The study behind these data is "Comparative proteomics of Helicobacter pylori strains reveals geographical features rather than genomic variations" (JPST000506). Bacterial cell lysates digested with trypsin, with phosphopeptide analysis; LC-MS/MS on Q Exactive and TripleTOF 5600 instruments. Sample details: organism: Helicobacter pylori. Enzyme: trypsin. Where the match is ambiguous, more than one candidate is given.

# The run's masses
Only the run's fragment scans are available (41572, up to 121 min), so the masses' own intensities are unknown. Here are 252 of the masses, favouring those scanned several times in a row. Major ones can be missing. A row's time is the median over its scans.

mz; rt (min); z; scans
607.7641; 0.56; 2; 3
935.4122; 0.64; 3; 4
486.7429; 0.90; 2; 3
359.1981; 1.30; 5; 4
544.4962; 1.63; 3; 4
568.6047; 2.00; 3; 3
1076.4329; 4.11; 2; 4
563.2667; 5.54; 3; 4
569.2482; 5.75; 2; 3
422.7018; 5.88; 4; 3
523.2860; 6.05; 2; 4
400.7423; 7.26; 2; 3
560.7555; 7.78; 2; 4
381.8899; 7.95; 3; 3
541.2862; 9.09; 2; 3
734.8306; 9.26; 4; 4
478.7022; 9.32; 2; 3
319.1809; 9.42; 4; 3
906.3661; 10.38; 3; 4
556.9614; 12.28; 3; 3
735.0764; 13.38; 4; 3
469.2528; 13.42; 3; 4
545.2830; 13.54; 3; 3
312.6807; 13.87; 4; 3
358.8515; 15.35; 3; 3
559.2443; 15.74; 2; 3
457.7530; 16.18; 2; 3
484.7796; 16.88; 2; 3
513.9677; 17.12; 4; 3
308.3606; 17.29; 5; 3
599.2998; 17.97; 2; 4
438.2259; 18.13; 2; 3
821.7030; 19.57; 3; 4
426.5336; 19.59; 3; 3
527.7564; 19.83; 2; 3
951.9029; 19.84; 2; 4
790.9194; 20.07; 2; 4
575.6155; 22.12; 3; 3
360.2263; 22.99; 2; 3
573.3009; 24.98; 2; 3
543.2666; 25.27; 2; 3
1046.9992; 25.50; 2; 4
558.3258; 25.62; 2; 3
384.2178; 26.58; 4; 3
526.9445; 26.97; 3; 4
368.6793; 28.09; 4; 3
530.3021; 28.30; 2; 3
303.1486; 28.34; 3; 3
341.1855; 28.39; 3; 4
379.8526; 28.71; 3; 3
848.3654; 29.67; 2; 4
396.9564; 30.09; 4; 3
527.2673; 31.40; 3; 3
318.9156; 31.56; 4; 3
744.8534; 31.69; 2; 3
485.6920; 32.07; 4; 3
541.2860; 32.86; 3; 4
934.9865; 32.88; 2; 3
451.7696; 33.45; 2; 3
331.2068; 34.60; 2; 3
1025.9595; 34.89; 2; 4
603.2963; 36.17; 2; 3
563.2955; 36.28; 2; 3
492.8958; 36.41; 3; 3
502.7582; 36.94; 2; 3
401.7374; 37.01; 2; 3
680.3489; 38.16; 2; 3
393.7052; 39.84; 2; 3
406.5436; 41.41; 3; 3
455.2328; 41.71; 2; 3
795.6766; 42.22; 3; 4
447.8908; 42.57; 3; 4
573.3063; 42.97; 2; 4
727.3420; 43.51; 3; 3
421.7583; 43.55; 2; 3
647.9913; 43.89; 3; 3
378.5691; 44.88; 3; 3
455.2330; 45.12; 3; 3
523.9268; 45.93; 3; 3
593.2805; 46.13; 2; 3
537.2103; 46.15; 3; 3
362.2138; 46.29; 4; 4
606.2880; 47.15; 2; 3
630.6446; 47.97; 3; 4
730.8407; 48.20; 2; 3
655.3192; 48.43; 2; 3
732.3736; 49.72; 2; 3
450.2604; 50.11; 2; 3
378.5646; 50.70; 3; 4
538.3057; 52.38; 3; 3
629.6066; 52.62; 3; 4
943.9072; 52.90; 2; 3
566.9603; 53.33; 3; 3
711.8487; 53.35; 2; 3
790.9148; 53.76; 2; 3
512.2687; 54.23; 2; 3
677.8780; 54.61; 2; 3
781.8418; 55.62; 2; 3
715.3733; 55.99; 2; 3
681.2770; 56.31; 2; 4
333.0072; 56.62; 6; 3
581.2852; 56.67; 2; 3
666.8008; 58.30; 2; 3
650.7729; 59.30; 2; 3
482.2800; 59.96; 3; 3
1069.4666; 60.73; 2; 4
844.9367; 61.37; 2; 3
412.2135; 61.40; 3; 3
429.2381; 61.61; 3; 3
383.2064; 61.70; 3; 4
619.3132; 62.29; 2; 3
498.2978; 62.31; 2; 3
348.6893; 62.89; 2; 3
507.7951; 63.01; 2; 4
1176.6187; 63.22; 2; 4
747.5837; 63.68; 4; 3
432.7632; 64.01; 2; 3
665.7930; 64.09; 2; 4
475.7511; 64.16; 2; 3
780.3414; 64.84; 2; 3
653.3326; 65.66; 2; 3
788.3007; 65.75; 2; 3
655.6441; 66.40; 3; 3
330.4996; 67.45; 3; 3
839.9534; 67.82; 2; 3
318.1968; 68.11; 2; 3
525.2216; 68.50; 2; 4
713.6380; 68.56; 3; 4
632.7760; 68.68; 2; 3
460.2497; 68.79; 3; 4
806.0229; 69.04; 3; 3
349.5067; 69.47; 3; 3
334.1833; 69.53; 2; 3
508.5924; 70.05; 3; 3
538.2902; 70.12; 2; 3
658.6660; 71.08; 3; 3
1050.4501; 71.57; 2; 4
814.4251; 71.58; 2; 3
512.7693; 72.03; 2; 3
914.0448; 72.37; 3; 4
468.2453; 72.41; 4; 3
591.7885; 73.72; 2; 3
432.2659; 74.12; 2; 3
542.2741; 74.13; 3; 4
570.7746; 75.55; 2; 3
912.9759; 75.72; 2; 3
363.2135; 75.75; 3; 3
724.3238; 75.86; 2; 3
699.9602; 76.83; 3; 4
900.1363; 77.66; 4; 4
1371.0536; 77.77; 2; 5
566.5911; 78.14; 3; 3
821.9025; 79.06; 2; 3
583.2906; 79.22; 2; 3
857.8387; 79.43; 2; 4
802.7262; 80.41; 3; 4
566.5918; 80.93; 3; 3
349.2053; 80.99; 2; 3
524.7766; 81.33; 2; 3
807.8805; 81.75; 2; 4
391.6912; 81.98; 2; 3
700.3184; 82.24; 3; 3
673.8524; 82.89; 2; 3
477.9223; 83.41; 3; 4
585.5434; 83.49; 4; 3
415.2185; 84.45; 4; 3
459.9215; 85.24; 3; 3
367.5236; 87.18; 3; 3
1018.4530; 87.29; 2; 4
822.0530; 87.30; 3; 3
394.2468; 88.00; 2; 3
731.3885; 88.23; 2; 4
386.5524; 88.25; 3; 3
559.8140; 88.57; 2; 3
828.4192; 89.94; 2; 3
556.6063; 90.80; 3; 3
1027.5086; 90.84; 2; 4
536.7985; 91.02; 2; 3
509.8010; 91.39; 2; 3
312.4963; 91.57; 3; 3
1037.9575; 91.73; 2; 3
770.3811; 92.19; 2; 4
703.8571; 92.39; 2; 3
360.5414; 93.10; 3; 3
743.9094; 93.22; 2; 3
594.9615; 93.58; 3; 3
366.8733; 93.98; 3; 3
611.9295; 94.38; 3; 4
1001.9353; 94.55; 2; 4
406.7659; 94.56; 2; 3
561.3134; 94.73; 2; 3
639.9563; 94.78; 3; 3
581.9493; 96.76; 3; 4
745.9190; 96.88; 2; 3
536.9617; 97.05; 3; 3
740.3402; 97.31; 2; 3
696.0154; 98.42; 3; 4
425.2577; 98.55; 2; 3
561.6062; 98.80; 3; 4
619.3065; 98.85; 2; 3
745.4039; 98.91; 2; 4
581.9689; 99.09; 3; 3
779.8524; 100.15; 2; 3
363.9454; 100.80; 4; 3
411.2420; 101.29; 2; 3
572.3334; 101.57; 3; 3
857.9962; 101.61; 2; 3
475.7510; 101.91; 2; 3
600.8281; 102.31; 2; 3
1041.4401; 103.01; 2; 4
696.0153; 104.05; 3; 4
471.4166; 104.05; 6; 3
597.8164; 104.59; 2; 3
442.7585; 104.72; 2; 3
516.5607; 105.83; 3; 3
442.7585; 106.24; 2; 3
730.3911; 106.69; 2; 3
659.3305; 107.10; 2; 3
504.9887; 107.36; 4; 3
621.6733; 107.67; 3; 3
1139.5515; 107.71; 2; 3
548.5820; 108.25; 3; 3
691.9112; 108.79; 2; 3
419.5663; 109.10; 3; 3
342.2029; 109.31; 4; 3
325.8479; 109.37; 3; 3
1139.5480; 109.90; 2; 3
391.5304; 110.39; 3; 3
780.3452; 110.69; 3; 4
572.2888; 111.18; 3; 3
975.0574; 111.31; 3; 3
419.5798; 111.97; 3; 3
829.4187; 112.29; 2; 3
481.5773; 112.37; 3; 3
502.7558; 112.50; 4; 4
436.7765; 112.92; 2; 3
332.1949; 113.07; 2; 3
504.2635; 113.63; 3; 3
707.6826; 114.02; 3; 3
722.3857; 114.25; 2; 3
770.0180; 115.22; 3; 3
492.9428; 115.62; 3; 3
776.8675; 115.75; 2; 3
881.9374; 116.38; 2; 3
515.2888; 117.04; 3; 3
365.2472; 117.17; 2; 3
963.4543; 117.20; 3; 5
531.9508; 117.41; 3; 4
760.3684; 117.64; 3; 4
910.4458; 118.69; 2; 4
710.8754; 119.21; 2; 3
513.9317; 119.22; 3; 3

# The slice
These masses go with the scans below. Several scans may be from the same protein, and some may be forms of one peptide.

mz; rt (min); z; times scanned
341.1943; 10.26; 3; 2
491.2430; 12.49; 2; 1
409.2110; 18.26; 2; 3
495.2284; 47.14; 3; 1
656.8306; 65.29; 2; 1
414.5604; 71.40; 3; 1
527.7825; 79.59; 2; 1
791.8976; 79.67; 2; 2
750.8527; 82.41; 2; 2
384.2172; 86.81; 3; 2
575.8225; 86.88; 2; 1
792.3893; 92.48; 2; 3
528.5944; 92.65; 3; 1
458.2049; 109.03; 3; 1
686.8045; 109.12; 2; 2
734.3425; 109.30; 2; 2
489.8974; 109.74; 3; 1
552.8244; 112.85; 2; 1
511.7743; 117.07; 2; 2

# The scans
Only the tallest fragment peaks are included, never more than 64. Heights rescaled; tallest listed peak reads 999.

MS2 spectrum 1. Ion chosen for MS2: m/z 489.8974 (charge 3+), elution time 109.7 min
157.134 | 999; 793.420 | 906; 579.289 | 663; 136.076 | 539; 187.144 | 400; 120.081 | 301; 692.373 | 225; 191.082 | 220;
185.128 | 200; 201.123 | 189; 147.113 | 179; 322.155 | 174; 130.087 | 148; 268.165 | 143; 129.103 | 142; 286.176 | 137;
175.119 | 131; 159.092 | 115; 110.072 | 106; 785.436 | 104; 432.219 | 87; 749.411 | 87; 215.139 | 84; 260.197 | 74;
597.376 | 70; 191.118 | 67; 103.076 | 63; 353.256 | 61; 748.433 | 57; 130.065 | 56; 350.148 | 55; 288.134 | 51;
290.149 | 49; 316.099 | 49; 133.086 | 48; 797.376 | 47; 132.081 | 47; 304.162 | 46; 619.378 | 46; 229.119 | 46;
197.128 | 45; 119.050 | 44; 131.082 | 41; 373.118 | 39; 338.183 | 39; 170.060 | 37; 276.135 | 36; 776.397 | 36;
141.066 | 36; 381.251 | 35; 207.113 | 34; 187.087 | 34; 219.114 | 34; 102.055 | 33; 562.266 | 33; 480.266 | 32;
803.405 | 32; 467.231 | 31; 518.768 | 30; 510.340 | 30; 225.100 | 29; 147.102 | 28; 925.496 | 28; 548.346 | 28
Ion assignments:
ion	m/z
y1	147.11
y2	260.20
y3^2	187.14
y4	510.34
y5	597.38
y7	785.44
b2	350.15
y1-H2O	129.10
y1-NH3	130.09
y9-CH4SO	925.50
a2	322.16
internal SHI	338.18
immonium E	102.06
immonium H	110.07
immonium Y	136.08
immonium W	159.09
Top hit: YWEGM[Oxidation]GMSHIIK
Estimated confidence: 0.95
Competing matches: -
Protein: ABC transporter substrate-binding protein (HGK51_01530, A0ABD7CB08)

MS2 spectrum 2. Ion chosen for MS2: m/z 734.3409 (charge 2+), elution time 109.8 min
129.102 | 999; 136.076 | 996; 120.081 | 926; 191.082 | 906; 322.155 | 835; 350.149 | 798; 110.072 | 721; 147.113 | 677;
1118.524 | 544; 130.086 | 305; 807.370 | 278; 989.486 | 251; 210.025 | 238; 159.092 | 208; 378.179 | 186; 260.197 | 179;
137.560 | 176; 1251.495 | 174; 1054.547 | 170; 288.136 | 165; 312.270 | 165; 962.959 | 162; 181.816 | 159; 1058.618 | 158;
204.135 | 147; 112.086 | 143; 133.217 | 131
Ion assignments:
ion	m/z
y1	147.11
y2	260.20
y9	989.49
y10	1118.52
b2	350.15
y1-H2O	129.10
y1-NH3	130.09
a2	322.16
immonium H	110.07
immonium Y	136.08
immonium W	159.09
Top hit: YWEGM[Oxidation]GMSHIIK
Estimated confidence: 0.45
Competing matches: YWEGMGM[Oxidation]SHIIK [0.45]
Protein: ABC transporter substrate-binding protein (HGK51_01530, A0ABD7CB08)

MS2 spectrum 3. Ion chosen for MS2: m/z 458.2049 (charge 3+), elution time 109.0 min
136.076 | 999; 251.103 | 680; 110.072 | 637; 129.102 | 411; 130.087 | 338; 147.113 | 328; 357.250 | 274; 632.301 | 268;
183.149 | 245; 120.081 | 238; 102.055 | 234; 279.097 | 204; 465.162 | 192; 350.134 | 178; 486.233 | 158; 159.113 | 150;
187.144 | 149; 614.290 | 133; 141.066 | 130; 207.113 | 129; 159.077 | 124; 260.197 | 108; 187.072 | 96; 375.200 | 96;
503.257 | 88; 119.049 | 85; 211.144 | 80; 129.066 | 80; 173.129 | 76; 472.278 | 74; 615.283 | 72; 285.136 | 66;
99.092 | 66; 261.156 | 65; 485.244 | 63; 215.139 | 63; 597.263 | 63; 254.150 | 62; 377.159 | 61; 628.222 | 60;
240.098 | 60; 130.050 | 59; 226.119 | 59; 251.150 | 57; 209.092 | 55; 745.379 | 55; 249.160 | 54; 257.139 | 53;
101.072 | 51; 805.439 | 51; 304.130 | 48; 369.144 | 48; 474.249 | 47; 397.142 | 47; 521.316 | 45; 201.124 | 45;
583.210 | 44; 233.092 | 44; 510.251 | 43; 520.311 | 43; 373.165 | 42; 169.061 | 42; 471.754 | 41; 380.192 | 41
Ion assignments:
ion	m/z
y1	147.11
y2	261.16
y3	375.20
y4	503.26
y5	632.30
y6	745.38
b2	279.10
b3	350.13
b4	465.16
b5	628.22
y1-H2O	129.10
y1-NH3	130.09
y4-H2O	485.24
y4-NH3	486.23
y5-H2O	614.29
a2	251.10
internal AD-CO	159.08
internal AD	187.07
immonium Q	101.07
immonium E	102.06
immonium Y	136.08
Top hit: DYADYLEQNNK
Estimated confidence: 0.99
Competing matches: -
Protein: a variant or close relative of ABC transporter substrate-binding protein (HGK51_01530, A0ABD7CB08)

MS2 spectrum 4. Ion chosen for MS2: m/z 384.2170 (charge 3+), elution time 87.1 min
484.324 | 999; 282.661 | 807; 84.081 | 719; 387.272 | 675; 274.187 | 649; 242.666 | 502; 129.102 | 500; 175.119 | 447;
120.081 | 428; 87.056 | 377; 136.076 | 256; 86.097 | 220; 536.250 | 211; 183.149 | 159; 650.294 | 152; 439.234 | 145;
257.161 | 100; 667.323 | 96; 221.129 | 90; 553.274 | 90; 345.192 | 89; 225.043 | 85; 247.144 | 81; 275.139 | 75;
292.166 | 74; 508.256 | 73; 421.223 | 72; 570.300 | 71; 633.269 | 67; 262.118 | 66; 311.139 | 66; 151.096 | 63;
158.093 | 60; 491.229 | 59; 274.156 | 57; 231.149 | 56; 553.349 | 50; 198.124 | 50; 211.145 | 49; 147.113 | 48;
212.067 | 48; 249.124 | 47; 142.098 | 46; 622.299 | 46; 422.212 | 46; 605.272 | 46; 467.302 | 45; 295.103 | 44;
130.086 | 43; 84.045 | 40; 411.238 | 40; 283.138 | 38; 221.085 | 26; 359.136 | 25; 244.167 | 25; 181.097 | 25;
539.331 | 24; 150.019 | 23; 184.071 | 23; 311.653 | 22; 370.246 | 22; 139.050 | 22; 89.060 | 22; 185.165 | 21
Ion assignments:
ion	m/z
y1	175.12
y2	274.19
y3	387.27
y4	484.32
y4^2	242.67
b2	292.17
b3	439.23
b4	553.27
b5	667.32
y1-NH3	158.09
y2-NH3	257.16
y3-NH3	370.25
y4-NH3	467.30
b2-H2O	274.16
b2-NH3	275.14
b3-H2O	421.22
b3-NH3	422.21
b4-NH3	536.25
b5-NH3	650.29
a3	411.24
internal PL-CO	183.15
internal PL	211.15
internal FN	262.12
internal YF	311.14
immonium K-NH3	84.08
immonium L/I	86.10
immonium N	87.06
immonium F	120.08
immonium Y	136.08
Top hit: KYFNNPLVR
Estimated confidence: 0.99
Competing matches: -
Protein: ABC transporter substrate-binding protein (HGK51_01530, A0ABD7CB08)

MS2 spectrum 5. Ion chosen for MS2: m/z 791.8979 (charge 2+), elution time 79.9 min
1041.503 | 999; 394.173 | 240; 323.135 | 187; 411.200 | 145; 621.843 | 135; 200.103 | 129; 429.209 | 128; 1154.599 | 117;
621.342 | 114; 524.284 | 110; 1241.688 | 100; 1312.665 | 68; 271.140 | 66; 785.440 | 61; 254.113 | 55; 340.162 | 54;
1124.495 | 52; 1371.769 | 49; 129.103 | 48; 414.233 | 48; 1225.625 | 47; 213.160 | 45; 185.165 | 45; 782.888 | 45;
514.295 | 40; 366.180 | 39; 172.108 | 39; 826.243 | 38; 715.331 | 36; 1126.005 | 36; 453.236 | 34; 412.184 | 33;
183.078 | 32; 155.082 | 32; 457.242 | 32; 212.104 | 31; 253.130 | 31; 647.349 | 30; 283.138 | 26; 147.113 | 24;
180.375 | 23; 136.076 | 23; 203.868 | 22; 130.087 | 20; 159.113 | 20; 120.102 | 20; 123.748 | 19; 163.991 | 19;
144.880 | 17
Ion assignments:
ion	m/z
y1	147.11
y3	457.24
y6	715.33
y9	1041.50
y10	1154.60
y11	1225.63
y12	1312.67
b2	200.10
b3	271.14
b5	429.21
y1-H2O	129.10
y1-NH3	130.09
b2-NH3	183.08
b3-H2O	253.13
b3-NH3	254.11
b4-H2O	340.16
b5-H2O	411.20
b5-NH3	412.18
b6-H2O	524.28
b7-H2O	621.34
a2	172.11
parent-H2O^2	782.89
immonium Y	136.08
Top hit: QAASAIPTQNGSFYK
Estimated confidence: 0.99
Competing matches: -
Protein: ABC transporter substrate-binding protein (HGK51_01530, A0ABD7CB08)

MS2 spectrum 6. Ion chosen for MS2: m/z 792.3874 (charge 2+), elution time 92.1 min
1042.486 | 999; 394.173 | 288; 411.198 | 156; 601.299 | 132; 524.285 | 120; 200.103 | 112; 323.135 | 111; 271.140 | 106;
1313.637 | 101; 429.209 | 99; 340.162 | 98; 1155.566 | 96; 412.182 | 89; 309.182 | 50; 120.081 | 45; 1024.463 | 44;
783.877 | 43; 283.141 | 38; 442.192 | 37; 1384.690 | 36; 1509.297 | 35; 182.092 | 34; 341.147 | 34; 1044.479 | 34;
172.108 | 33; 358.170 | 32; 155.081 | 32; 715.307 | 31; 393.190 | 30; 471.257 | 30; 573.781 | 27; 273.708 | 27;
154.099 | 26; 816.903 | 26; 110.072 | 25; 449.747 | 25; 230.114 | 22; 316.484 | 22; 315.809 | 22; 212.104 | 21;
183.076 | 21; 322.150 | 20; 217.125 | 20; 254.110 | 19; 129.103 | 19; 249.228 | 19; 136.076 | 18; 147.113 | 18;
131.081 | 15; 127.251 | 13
Compared with scan 5, this peptide measures about 0.98 Da heavier. Shared peaks include that scan's b2, b3, b5 and y1. Moved by the same mass: that scan's y9 to 1042.49, y10 to 1155.57, y12 to 1313.64.
Ion assignments:
ion	m/z
y1	147.11
y5	601.30
y9	1042.49
y10	1155.57
y12	1313.64
b2	200.10
b3	271.14
b4	358.17
b5	429.21
y1-H2O	129.10
y9-H2O	1024.46
b2-H2O	182.09
b2-NH3	183.08
b3-NH3	254.11
b4-H2O	340.16
b4-NH3	341.15
b5-H2O	411.20
b5-NH3	412.18
b6-H2O	524.29
a2	172.11
parent-NH3^2	783.88
internal TQ-H2O	212.10
internal TQ	230.11
internal PTQN[Deamidated]	442.19
immonium F	120.08
immonium Y	136.08
Top hit: QAASAIPTQN[Deamidated]GSFYK
Estimated confidence: 0.95
Competing matches: -
Protein: ABC transporter substrate-binding protein (HGK51_01530, A0ABD7CB08)

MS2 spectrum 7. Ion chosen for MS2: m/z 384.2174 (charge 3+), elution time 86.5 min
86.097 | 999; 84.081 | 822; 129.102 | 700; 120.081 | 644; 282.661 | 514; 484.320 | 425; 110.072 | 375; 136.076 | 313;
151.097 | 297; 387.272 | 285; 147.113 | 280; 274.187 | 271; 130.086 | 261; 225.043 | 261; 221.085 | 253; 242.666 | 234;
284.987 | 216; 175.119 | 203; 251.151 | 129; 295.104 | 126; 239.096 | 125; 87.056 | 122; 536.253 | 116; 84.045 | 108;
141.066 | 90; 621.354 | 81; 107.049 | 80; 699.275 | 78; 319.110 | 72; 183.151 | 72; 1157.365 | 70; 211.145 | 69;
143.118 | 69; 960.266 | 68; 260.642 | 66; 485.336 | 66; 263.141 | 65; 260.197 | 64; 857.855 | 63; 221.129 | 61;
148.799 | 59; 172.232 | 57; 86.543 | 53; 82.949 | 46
Same precursor as scan 4. Recurring here: that scan's y1, y2, y3, y4 and y4^2.
Ion assignments:
ion	m/z
y1	175.12
y2	274.19
y3	387.27
y4	484.32
y4^2	242.67
b4-NH3	536.25
immonium K-NH3	84.08
immonium L/I	86.10
immonium N	87.06
immonium F	120.08
immonium Y	136.08
Top hit: KYFNNPLVR
Estimated confidence: 0.98
Competing matches: -
Protein: ABC transporter substrate-binding protein (HGK51_01530, A0ABD7CB08)

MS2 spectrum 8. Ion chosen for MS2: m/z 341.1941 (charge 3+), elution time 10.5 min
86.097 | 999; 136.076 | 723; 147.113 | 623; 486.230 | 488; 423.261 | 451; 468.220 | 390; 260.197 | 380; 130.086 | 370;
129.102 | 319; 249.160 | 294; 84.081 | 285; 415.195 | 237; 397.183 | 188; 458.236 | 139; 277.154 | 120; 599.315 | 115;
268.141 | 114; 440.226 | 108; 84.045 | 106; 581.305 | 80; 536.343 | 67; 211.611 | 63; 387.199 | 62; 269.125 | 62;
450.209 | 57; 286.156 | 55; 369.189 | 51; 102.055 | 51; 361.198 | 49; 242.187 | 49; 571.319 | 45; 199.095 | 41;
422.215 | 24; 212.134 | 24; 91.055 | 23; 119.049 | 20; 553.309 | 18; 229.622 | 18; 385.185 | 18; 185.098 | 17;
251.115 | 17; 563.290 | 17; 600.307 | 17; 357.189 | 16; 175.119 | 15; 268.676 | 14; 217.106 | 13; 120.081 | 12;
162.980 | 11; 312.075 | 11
Ion assignments:
ion	m/z
y1	147.11
y2	260.20
y3	423.26
y3^2	212.13
y4	536.34
y4^2	268.68
b3	415.20
b4	486.23
b5	599.32
y1-H2O	129.10
y1-NH3	130.09
y2-H2O	242.19
b2-H2O	268.14
b2-NH3	269.13
b3-H2O	397.18
b3-H2O^2	199.10
b4-H2O	468.22
b5-H2O	581.31
a1	102.06
a3	387.20
a4	458.24
a5	571.32
internal LY-CO	249.16
internal LY	277.15
internal REA	357.19
immonium E-H2O	84.05
immonium K-NH3	84.08
immonium L/I	86.10
immonium Y	136.08
Top hit: EREALYLK
Estimated confidence: 0.99
Competing matches: -
Protein: ABC transporter substrate-binding protein (HGK51_01530, A0ABD7CB08)

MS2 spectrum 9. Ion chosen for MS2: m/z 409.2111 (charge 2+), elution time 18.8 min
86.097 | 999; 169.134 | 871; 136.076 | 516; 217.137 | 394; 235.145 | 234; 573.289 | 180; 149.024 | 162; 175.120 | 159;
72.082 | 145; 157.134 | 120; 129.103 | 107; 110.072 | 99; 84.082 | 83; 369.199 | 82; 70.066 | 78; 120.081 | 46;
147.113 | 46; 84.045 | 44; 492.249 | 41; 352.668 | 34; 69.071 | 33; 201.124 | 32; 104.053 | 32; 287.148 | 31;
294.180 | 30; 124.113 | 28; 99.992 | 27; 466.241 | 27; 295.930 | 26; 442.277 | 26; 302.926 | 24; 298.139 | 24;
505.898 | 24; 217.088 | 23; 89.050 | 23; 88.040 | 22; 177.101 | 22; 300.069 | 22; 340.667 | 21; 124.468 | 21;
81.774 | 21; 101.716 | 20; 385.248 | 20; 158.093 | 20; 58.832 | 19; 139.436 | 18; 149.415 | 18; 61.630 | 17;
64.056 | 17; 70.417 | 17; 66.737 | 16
Ion assignments: no ion series assigned
Top hit: no confident match

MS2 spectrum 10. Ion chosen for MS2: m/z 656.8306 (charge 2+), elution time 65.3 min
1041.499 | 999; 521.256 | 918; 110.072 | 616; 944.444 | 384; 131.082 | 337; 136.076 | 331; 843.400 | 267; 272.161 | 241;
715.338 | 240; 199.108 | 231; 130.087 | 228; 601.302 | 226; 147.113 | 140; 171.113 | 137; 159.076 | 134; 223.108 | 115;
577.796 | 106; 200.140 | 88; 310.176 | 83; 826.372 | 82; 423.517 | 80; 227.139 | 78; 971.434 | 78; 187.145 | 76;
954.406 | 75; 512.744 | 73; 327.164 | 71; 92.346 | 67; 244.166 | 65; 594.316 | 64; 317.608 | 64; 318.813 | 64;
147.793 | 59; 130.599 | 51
Compared with scan 5, this peptide measures about 270.13 Da lighter. The peaks in common include scan 5's y1, y6 and y9. Moved by the same mass: scan 5's b5 to 159.08 (b2 here).
Ion assignments:
ion	m/z
y1	147.11
y2	310.18
y5	601.30
y6	715.34
y7	843.40
y8	944.44
y9	1041.50
y9^2	521.26
y10^2	577.80
b2	159.08
b3	272.16
y1-NH3	130.09
y7-NH3	826.37
y9-NH3^2	512.74
a2	131.08
a3	244.17
internal PT-CO	171.11
internal PT	199.11
internal PTQ	327.16
immonium Y	136.08
Top hit: SAIPTQNGSFYK
Estimated confidence: 0.99
Competing matches: -
Protein: ABC transporter substrate-binding protein (HGK51_01530, A0ABD7CB08)

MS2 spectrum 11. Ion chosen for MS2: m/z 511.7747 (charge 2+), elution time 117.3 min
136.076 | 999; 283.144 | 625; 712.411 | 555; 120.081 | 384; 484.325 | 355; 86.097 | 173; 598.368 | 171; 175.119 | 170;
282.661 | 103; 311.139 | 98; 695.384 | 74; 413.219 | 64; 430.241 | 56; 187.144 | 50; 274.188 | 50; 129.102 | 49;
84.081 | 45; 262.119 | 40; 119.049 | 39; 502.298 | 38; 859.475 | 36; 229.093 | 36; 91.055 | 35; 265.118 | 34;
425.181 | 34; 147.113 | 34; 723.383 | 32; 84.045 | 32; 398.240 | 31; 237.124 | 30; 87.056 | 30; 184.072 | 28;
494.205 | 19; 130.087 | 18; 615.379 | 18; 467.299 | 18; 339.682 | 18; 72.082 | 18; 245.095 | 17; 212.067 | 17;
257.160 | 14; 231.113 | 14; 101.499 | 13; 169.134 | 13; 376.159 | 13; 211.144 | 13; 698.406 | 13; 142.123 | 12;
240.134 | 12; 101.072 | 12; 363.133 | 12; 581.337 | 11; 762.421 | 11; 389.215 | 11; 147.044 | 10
Against scan 4, the neutral mass is about 128.09 Da lighter. The peaks in common include scan 4's y1, y2 and y4. Moved by the same mass: scan 4's b3 to 311.14 (b2 here), b4 to 425.18 (b3 here).
Ion assignments:
ion	m/z
y1	175.12
y2	274.19
y4	484.33
y5	598.37
y6	712.41
y7	859.48
y7^2	430.24
b2	311.14
b3	425.18
y2-NH3	257.16
y4-NH3	467.30
y5-NH3	581.34
y6-NH3	695.38
a2	283.14
internal PL	211.14
internal NN	229.09
internal FN	262.12
internal FNN	376.16
immonium V	72.08
immonium L/I	86.10
immonium N	87.06
immonium F	120.08
immonium Y	136.08
Top hit: YFNNPLVR
Estimated confidence: 0.99
Competing matches: -
Protein: ABC transporter substrate-binding protein (HGK51_01530, A0ABD7CB08)

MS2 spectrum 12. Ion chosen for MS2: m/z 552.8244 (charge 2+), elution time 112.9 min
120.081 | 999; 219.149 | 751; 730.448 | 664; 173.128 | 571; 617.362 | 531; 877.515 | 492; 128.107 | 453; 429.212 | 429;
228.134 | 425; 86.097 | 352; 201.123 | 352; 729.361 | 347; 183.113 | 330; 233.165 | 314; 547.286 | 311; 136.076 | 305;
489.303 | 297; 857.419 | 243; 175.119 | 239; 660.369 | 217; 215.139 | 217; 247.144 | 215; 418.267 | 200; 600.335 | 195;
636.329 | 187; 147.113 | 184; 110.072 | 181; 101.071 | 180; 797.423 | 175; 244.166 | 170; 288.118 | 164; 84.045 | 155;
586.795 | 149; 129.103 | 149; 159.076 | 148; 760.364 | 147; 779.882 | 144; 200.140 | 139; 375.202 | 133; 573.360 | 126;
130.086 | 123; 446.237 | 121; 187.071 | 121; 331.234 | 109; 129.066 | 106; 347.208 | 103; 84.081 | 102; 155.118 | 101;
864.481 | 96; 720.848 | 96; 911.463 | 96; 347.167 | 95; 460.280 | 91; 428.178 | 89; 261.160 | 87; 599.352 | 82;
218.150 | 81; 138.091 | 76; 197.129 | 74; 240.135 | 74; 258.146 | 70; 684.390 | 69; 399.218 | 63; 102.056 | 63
Ion assignments:
ion	m/z
y1	147.11
y2	218.15
y3	331.23
y4	418.27
y5	489.30
y6	617.36
y7	730.45
y8	877.52
b2	129.07
b3	228.13
b4	375.20
y1-H2O	129.10
y1-NH3	130.09
y2-NH3	201.12
y6-H2O	599.35
y6-NH3	600.34
a2	101.07
a3	200.14
a4	347.21
immonium Q-NH3	84.05
immonium K-NH3	84.08
immonium L/I	86.10
immonium F	120.08
Top hit: GAVFIQASLAK
Estimated confidence: 0.99
Competing matches: -
Protein: ABC transporter substrate-binding protein (HGK51_01530, A0ABD7CB08)
Likely also present: VTGEVNFNHLTVGDR, 3+, precursor 553.28. Ions: y1 175.12, b3 258.15, y3 347.17, y4 446.24, y5 547.29, y6 660.37, y7 797.42, y8 911.46

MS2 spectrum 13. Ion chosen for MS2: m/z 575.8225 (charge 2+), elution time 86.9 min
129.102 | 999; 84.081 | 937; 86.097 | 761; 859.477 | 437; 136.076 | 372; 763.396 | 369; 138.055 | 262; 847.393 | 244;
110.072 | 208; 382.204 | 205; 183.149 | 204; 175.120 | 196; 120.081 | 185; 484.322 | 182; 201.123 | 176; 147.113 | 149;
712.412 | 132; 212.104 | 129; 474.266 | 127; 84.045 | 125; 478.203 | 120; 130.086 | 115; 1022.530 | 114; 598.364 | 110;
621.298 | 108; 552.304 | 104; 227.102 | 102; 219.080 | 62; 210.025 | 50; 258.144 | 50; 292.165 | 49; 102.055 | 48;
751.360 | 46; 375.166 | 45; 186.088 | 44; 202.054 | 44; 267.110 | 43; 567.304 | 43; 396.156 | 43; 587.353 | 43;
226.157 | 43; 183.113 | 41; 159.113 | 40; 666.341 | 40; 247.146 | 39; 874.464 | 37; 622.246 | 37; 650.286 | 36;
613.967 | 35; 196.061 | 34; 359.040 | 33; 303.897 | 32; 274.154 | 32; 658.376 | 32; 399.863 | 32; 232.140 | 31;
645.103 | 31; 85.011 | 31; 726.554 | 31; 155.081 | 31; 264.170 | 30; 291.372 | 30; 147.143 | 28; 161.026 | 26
Same neutral mass as scan 4, at another charge and at about the same time. Shared peaks include that scan's b2, y1 and y4.
Ion assignments:
ion	m/z
y1	175.12
y4	484.32
y5	598.36
y6	712.41
y7	859.48
y8	1022.53
b2	292.17
b2-H2O	274.15
b5-NH3	650.29
a2	264.17
parent-NH3^2	567.30
immonium K-NH3	84.08
immonium L/I	86.10
immonium F	120.08
immonium Y	136.08
Top hit: KYFNNPLVR
Estimated confidence: 0.99
Competing matches: -
Protein: ABC transporter substrate-binding protein (HGK51_01530, A0ABD7CB08)
Likely also present: KPHEEPEIPNYLEK, 3+, precursor 574.96. Ions: y1 147.11, b2 226.16, y4 552.30, b5 621.30, y5 666.34, y6 763.40, b7 847.39

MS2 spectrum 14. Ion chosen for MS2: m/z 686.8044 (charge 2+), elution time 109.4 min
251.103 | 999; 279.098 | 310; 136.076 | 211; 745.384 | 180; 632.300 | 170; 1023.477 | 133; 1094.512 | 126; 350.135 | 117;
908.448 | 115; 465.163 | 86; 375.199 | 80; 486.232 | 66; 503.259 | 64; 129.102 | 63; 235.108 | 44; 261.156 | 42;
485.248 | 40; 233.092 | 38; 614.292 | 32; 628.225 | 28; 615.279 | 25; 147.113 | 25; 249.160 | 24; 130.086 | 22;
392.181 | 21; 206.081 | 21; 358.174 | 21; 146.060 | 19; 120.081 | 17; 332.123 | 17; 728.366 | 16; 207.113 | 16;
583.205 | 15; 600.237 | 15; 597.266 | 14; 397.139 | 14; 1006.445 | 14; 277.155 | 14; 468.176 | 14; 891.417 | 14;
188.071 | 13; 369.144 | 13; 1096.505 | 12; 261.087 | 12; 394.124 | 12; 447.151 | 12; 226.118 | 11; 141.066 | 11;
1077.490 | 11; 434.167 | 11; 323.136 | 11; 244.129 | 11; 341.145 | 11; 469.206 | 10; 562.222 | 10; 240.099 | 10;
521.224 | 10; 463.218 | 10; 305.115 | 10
The same neutral mass as scan 3, in a different charge state and at about the same time. Shared peaks include that scan's b4, b5, y1, y2, y3, y4, y5 and y6.
Ion assignments:
ion	m/z
y1	147.11
y2	261.16
y3	375.20
y4	503.26
y5	632.30
y6	745.38
y7	908.45
y8	1023.48
y9	1094.51
b2	279.10
b3	350.14
b4	465.16
b5	628.23
y1-H2O	129.10
y1-NH3	130.09
y2-NH3	244.13
y3-NH3	358.17
y4-H2O	485.25
y4-NH3	486.23
y5-H2O	614.29
y5-NH3	615.28
y7-NH3	891.42
y8-NH3	1006.45
y9-NH3	1077.49
b2-H2O	261.09
b3-H2O	332.12
b4-H2O	447.15
a2	251.10
internal YA-CO	207.11
internal YA	235.11
internal YL-CO	249.16
internal YL	277.16
internal DYL	392.18
internal ADYL	463.22
internal DYLE	521.22
immonium Y	136.08
Top hit: DYADYLEQNNK
Estimated confidence: 0.99
Competing matches: -
Protein: a variant or close relative of ABC transporter substrate-binding protein (HGK51_01530, A0ABD7CB08)

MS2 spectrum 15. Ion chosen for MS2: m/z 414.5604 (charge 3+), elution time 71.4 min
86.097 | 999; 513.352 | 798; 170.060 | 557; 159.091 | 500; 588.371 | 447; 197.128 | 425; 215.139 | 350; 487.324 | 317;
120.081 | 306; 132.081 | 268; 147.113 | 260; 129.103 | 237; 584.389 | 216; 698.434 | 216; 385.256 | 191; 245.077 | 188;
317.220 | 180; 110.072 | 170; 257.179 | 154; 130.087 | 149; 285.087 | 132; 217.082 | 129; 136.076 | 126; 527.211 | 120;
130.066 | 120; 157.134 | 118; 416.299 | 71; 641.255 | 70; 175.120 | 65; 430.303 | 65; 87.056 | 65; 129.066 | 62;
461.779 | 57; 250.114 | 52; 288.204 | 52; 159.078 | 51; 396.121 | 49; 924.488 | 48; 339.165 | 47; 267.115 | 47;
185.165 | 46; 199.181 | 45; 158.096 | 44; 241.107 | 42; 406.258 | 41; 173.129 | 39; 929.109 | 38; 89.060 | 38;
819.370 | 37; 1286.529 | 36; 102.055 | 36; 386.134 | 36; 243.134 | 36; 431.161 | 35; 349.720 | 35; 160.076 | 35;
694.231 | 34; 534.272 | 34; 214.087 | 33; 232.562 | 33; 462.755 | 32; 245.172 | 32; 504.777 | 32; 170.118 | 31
Ion assignments: no ion series assigned
Top hit: none found

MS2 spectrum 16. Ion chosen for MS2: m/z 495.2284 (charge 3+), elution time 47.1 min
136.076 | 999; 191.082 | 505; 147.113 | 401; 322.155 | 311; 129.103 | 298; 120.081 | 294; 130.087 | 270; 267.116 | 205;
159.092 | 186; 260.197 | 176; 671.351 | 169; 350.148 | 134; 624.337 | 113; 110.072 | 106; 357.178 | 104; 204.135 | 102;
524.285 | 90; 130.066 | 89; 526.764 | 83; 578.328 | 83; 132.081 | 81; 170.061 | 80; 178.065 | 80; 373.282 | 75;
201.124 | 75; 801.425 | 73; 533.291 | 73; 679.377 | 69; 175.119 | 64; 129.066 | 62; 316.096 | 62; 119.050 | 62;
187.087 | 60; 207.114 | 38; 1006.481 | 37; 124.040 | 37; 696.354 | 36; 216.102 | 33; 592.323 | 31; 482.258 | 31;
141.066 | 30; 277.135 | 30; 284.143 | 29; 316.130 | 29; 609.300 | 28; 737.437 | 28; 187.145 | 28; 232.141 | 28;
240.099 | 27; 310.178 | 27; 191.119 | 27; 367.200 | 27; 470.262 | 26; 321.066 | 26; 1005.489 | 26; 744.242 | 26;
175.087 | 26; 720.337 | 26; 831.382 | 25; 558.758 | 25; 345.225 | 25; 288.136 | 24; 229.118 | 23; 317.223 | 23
Compared with scan 1, this peptide measures about 15.99 Da heavier. The peaks in common include that scan's b2, y1, y2 and y3^2. Shifted by that mass: that scan's y7 to 801.43.
Ion assignments:
ion	m/z
y1	147.11
y2	260.20
y3	373.28
y3^2	187.15
y7	801.43
y9	1005.49
b2	350.15
y1-H2O	129.10
y1-NH3	130.09
y10-H2O^2	558.76
a2	322.16
internal WE-CO	288.14
internal WE	316.13
immonium H	110.07
immonium Y	136.08
immonium W	159.09
Top hit: YWEGM[Oxidation]GM[Oxidation]SHIIK
Estimated confidence: 0.98
Competing matches: -
Protein: ABC transporter substrate-binding protein (HGK51_01530, A0ABD7CB08)

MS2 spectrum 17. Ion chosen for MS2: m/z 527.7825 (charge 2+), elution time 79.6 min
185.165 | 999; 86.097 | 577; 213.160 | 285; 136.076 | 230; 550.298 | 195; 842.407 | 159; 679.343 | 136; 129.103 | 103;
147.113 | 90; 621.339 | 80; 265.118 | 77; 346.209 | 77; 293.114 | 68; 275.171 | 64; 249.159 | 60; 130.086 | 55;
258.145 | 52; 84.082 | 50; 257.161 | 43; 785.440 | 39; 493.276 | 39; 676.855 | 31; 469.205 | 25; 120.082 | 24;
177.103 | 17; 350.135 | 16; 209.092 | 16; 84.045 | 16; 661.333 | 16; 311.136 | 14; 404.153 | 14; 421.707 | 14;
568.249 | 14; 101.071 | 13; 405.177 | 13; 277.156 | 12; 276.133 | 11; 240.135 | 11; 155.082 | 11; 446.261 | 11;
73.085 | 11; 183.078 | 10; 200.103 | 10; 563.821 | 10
Ion assignments:
ion	m/z
y1	147.11
y2	275.17
y3	346.21
y4	493.28
y5	550.30
y6	679.34
y7	842.41
y7^2	421.71
b2	213.16
y1-H2O	129.10
y1-NH3	130.09
y2-H2O	257.16
y2-NH3	258.15
y6-H2O	661.33
a2	185.17
internal AQ	200.10
internal IY-CO	249.16
internal YE-CO	265.12
internal GFA	276.13
internal IY	277.16
internal YE	293.11
internal YEG	350.14
internal EGFA	405.18
immonium E-H2O	84.05
immonium K-NH3	84.08
immonium L/I	86.10
immonium Q	101.07
immonium F	120.08
immonium Y	136.08
Top hit: VIYEGFAQK
Estimated confidence: 0.50
Competing matches: VLYEGFAQK [0.50]
Protein: ABC transporter substrate-binding protein (HGK51_01530, A0ABD7CB08)

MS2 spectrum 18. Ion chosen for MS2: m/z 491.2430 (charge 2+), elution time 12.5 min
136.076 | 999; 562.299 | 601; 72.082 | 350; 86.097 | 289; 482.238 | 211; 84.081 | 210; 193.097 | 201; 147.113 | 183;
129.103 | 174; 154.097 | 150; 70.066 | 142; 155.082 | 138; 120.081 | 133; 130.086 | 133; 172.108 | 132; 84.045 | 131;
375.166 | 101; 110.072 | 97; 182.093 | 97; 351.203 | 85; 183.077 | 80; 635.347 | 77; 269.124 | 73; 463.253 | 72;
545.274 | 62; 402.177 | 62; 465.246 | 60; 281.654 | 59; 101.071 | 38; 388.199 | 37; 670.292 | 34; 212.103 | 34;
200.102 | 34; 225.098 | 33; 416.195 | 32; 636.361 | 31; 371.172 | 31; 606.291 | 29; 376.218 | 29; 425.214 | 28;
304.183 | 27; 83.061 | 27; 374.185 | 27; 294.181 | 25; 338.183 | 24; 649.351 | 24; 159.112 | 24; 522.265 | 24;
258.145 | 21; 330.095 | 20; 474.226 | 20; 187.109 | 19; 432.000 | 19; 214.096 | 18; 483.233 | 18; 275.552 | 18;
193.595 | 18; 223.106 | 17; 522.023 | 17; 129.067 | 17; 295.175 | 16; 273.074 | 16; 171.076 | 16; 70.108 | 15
Ion assignments:
ion	m/z
y1	147.11
y2	294.18
y3	351.20
y4	465.25
y5	562.30
y5^2	281.65
b2	200.10
y1-H2O	129.10
y1-NH3	130.09
y5-NH3	545.27
b2-H2O	182.09
b2-NH3	183.08
b4-H2O	402.18
b7-H2O	670.29
a1	101.07
a2	172.11
parent-H2O^2	482.24
internal AG	129.07
internal PN	212.10
internal PNG	269.12
internal YPN	375.17
internal PNGF	416.20
immonium P	70.07
immonium Q-NH3	84.05
immonium K-NH3	84.08
immonium F	120.08
immonium Y	136.08
Top hit: QAGYPNGFK
Estimated confidence: 0.99
Competing matches: -
Protein: ABC transporter substrate-binding protein (HGK51_01530, A0ABD7CB08)
Likely also present: ISHSPLVSSVSTQK, 3+, precursor 490.60. Ions: b3 338.18, y3 376.22, b4 425.21, y4 463.25, b5 522.27, b6 635.35, y6 649.35

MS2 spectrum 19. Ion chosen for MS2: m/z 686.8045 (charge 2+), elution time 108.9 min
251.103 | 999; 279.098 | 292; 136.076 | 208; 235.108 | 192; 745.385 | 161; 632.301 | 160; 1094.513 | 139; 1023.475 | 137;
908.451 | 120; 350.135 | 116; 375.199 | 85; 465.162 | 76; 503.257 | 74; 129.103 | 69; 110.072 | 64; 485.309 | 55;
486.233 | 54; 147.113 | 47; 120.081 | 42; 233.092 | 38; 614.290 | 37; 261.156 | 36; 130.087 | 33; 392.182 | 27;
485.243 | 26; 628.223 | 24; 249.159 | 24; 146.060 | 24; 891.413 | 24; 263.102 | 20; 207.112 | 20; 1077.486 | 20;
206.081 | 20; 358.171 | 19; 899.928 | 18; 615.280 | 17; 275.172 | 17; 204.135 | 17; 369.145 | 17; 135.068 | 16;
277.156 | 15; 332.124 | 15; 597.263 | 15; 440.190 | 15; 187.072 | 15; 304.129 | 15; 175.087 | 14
Same precursor as scan 14. The peaks in common include that scan's y2, y3, y4, y5, y6, y7, y8 and y9.
Ion assignments:
ion	m/z
y1	147.11
y2	261.16
y3	375.20
y4	503.26
y5	632.30
y6	745.39
y7	908.45
y8	1023.48
y9	1094.51
b2	279.10
b3	350.14
b4	465.16
b5	628.22
y1-H2O	129.10
y1-NH3	130.09
y3-NH3	358.17
y4-H2O	485.24
y4-NH3	486.23
y5-H2O	614.29
y5-NH3	615.28
y7-NH3	891.41
y9-NH3	1077.49
b3-H2O	332.12
a2	251.10
internal AD	187.07
internal YA-CO	207.11
internal YA	235.11
internal YL-CO	249.16
internal YL	277.16
internal DYL	392.18
immonium Y	136.08
Top hit: DYADYLEQNNK
Estimated confidence: 0.99
Competing matches: -
Protein: a variant or close relative of ABC transporter substrate-binding protein (HGK51_01530, A0ABD7CB08)

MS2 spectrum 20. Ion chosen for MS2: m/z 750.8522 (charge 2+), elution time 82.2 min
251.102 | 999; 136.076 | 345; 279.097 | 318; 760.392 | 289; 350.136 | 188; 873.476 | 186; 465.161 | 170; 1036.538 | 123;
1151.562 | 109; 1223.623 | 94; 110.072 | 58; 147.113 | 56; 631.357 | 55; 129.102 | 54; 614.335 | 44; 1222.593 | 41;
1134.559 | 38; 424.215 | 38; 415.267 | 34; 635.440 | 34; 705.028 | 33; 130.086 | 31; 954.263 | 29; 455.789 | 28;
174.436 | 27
Compared with scan 19, the neutral mass is about 128.10 Da heavier. The peaks in common include scan 19's b2, b3, b4 and y1. Moved by the same mass: that scan's y4 to 631.36 (y5 here), y5 to 760.39 (y6 here), y6 to 873.48 (y7 here), y7 to 1036.54 (y8 here), y8 to 1151.56 (y9 here).
Ion assignments:
ion	m/z
y1	147.11
y5	631.36
y6	760.39
y7	873.48
y8	1036.54
y9	1151.56
y10	1222.59
b2	279.10
b3	350.14
b4	465.16
y1-H2O	129.10
y1-NH3	130.09
a2	251.10
immonium Y	136.08
Top hit: DYADYLEQNNKK
Estimated confidence: 0.99
Competing matches: -
Protein: a variant or close relative of ABC transporter substrate-binding protein (HGK51_01530, A0ABD7CB08)

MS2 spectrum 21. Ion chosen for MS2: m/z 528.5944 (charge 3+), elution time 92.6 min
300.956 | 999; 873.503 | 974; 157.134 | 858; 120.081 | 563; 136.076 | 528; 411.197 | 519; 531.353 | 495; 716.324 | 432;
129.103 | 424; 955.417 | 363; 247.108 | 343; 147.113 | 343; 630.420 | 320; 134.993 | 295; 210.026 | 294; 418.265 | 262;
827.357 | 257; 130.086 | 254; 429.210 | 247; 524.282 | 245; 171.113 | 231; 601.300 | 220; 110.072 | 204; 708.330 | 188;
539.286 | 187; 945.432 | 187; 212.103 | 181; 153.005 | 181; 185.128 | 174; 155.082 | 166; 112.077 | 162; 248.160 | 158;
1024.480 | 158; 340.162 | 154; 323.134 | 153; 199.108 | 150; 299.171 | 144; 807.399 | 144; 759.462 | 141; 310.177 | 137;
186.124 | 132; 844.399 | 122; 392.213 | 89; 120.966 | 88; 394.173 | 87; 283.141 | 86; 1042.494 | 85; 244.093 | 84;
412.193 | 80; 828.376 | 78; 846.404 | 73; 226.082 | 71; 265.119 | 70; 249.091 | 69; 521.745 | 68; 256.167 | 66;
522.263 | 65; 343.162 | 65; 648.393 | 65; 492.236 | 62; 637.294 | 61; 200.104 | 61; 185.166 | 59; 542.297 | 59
Same neutral mass as scan 6, in a different charge state. Shared peaks include that scan's b2, b5, y1, y5 and y9.
Ion assignments:
ion	m/z
y1	147.11
y2	310.18
y5	601.30
y6	716.32
y8	945.43
y9	1042.49
y9^2	521.75
b2	200.10
b5	429.21
b6	542.30
y1-H2O	129.10
y1-NH3	130.09
y7-NH3	827.36
y9-H2O	1024.48
b4-H2O	340.16
b5-H2O	411.20
b6-H2O	524.28
immonium F	120.08
immonium Y	136.08
Top hit: QAASAIPTQN[Deamidated]GSFYK
Estimated confidence: 0.99
Competing matches: -
Protein: ABC transporter substrate-binding protein (HGK51_01530, A0ABD7CB08)

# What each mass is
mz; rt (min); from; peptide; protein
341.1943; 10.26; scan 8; EREALYLK; ABC transporter substrate-binding protein (A0ABD7CB08)
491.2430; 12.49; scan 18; QAGYPNGFK; ABC transporter substrate-binding protein (A0ABD7CB08)
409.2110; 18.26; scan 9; unlabelled; -
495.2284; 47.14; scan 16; YWEGM[Oxidation]GM[Oxidation]SHIIK; ABC transporter substrate-binding protein (A0ABD7CB08)
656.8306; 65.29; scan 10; SAIPTQNGSFYK; ABC transporter substrate-binding protein (A0ABD7CB08)
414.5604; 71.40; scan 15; unlabelled; -
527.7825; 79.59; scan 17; VIYEGFAQK (I or L uncertain); ABC transporter substrate-binding protein (A0ABD7CB08)
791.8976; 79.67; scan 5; QAASAIPTQNGSFYK; ABC transporter substrate-binding protein (A0ABD7CB08)
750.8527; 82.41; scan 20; DYADYLEQNNKK; a variant or close relative of ABC transporter substrate-binding protein (A0ABD7CB08)
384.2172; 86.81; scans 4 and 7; KYFNNPLVR; ABC transporter substrate-binding protein (A0ABD7CB08)
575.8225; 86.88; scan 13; KYFNNPLVR; ABC transporter substrate-binding protein (A0ABD7CB08)
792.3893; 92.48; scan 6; QAASAIPTQN[Deamidated]GSFYK; ABC transporter substrate-binding protein (A0ABD7CB08)
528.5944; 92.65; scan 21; QAASAIPTQN[Deamidated]GSFYK; ABC transporter substrate-binding protein (A0ABD7CB08)
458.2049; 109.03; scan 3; DYADYLEQNNK; a variant or close relative of ABC transporter substrate-binding protein (A0ABD7CB08)
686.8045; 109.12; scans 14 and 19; DYADYLEQNNK; a variant or close relative of ABC transporter substrate-binding protein (A0ABD7CB08)
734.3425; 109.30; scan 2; YWEGM[Oxidation]GMSHIIK (site uncertain); ABC transporter substrate-binding protein (A0ABD7CB08)
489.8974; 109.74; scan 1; YWEGM[Oxidation]GMSHIIK; ABC transporter substrate-binding protein (A0ABD7CB08)
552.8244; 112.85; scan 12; GAVFIQASLAK; ABC transporter substrate-binding protein (A0ABD7CB08)
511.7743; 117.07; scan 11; YFNNPLVR; ABC transporter substrate-binding protein (A0ABD7CB08)

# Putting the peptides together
- Scans 1, 2, 3, 4, 5, 6, 7, 8, 10, 11, 12, 13, 14, 16, 17, 18, 19, 20 and 21: 11 peptides of ABC transporter substrate-binding protein (HGK51_01530, A0ABD7CB08) or of its close relatives.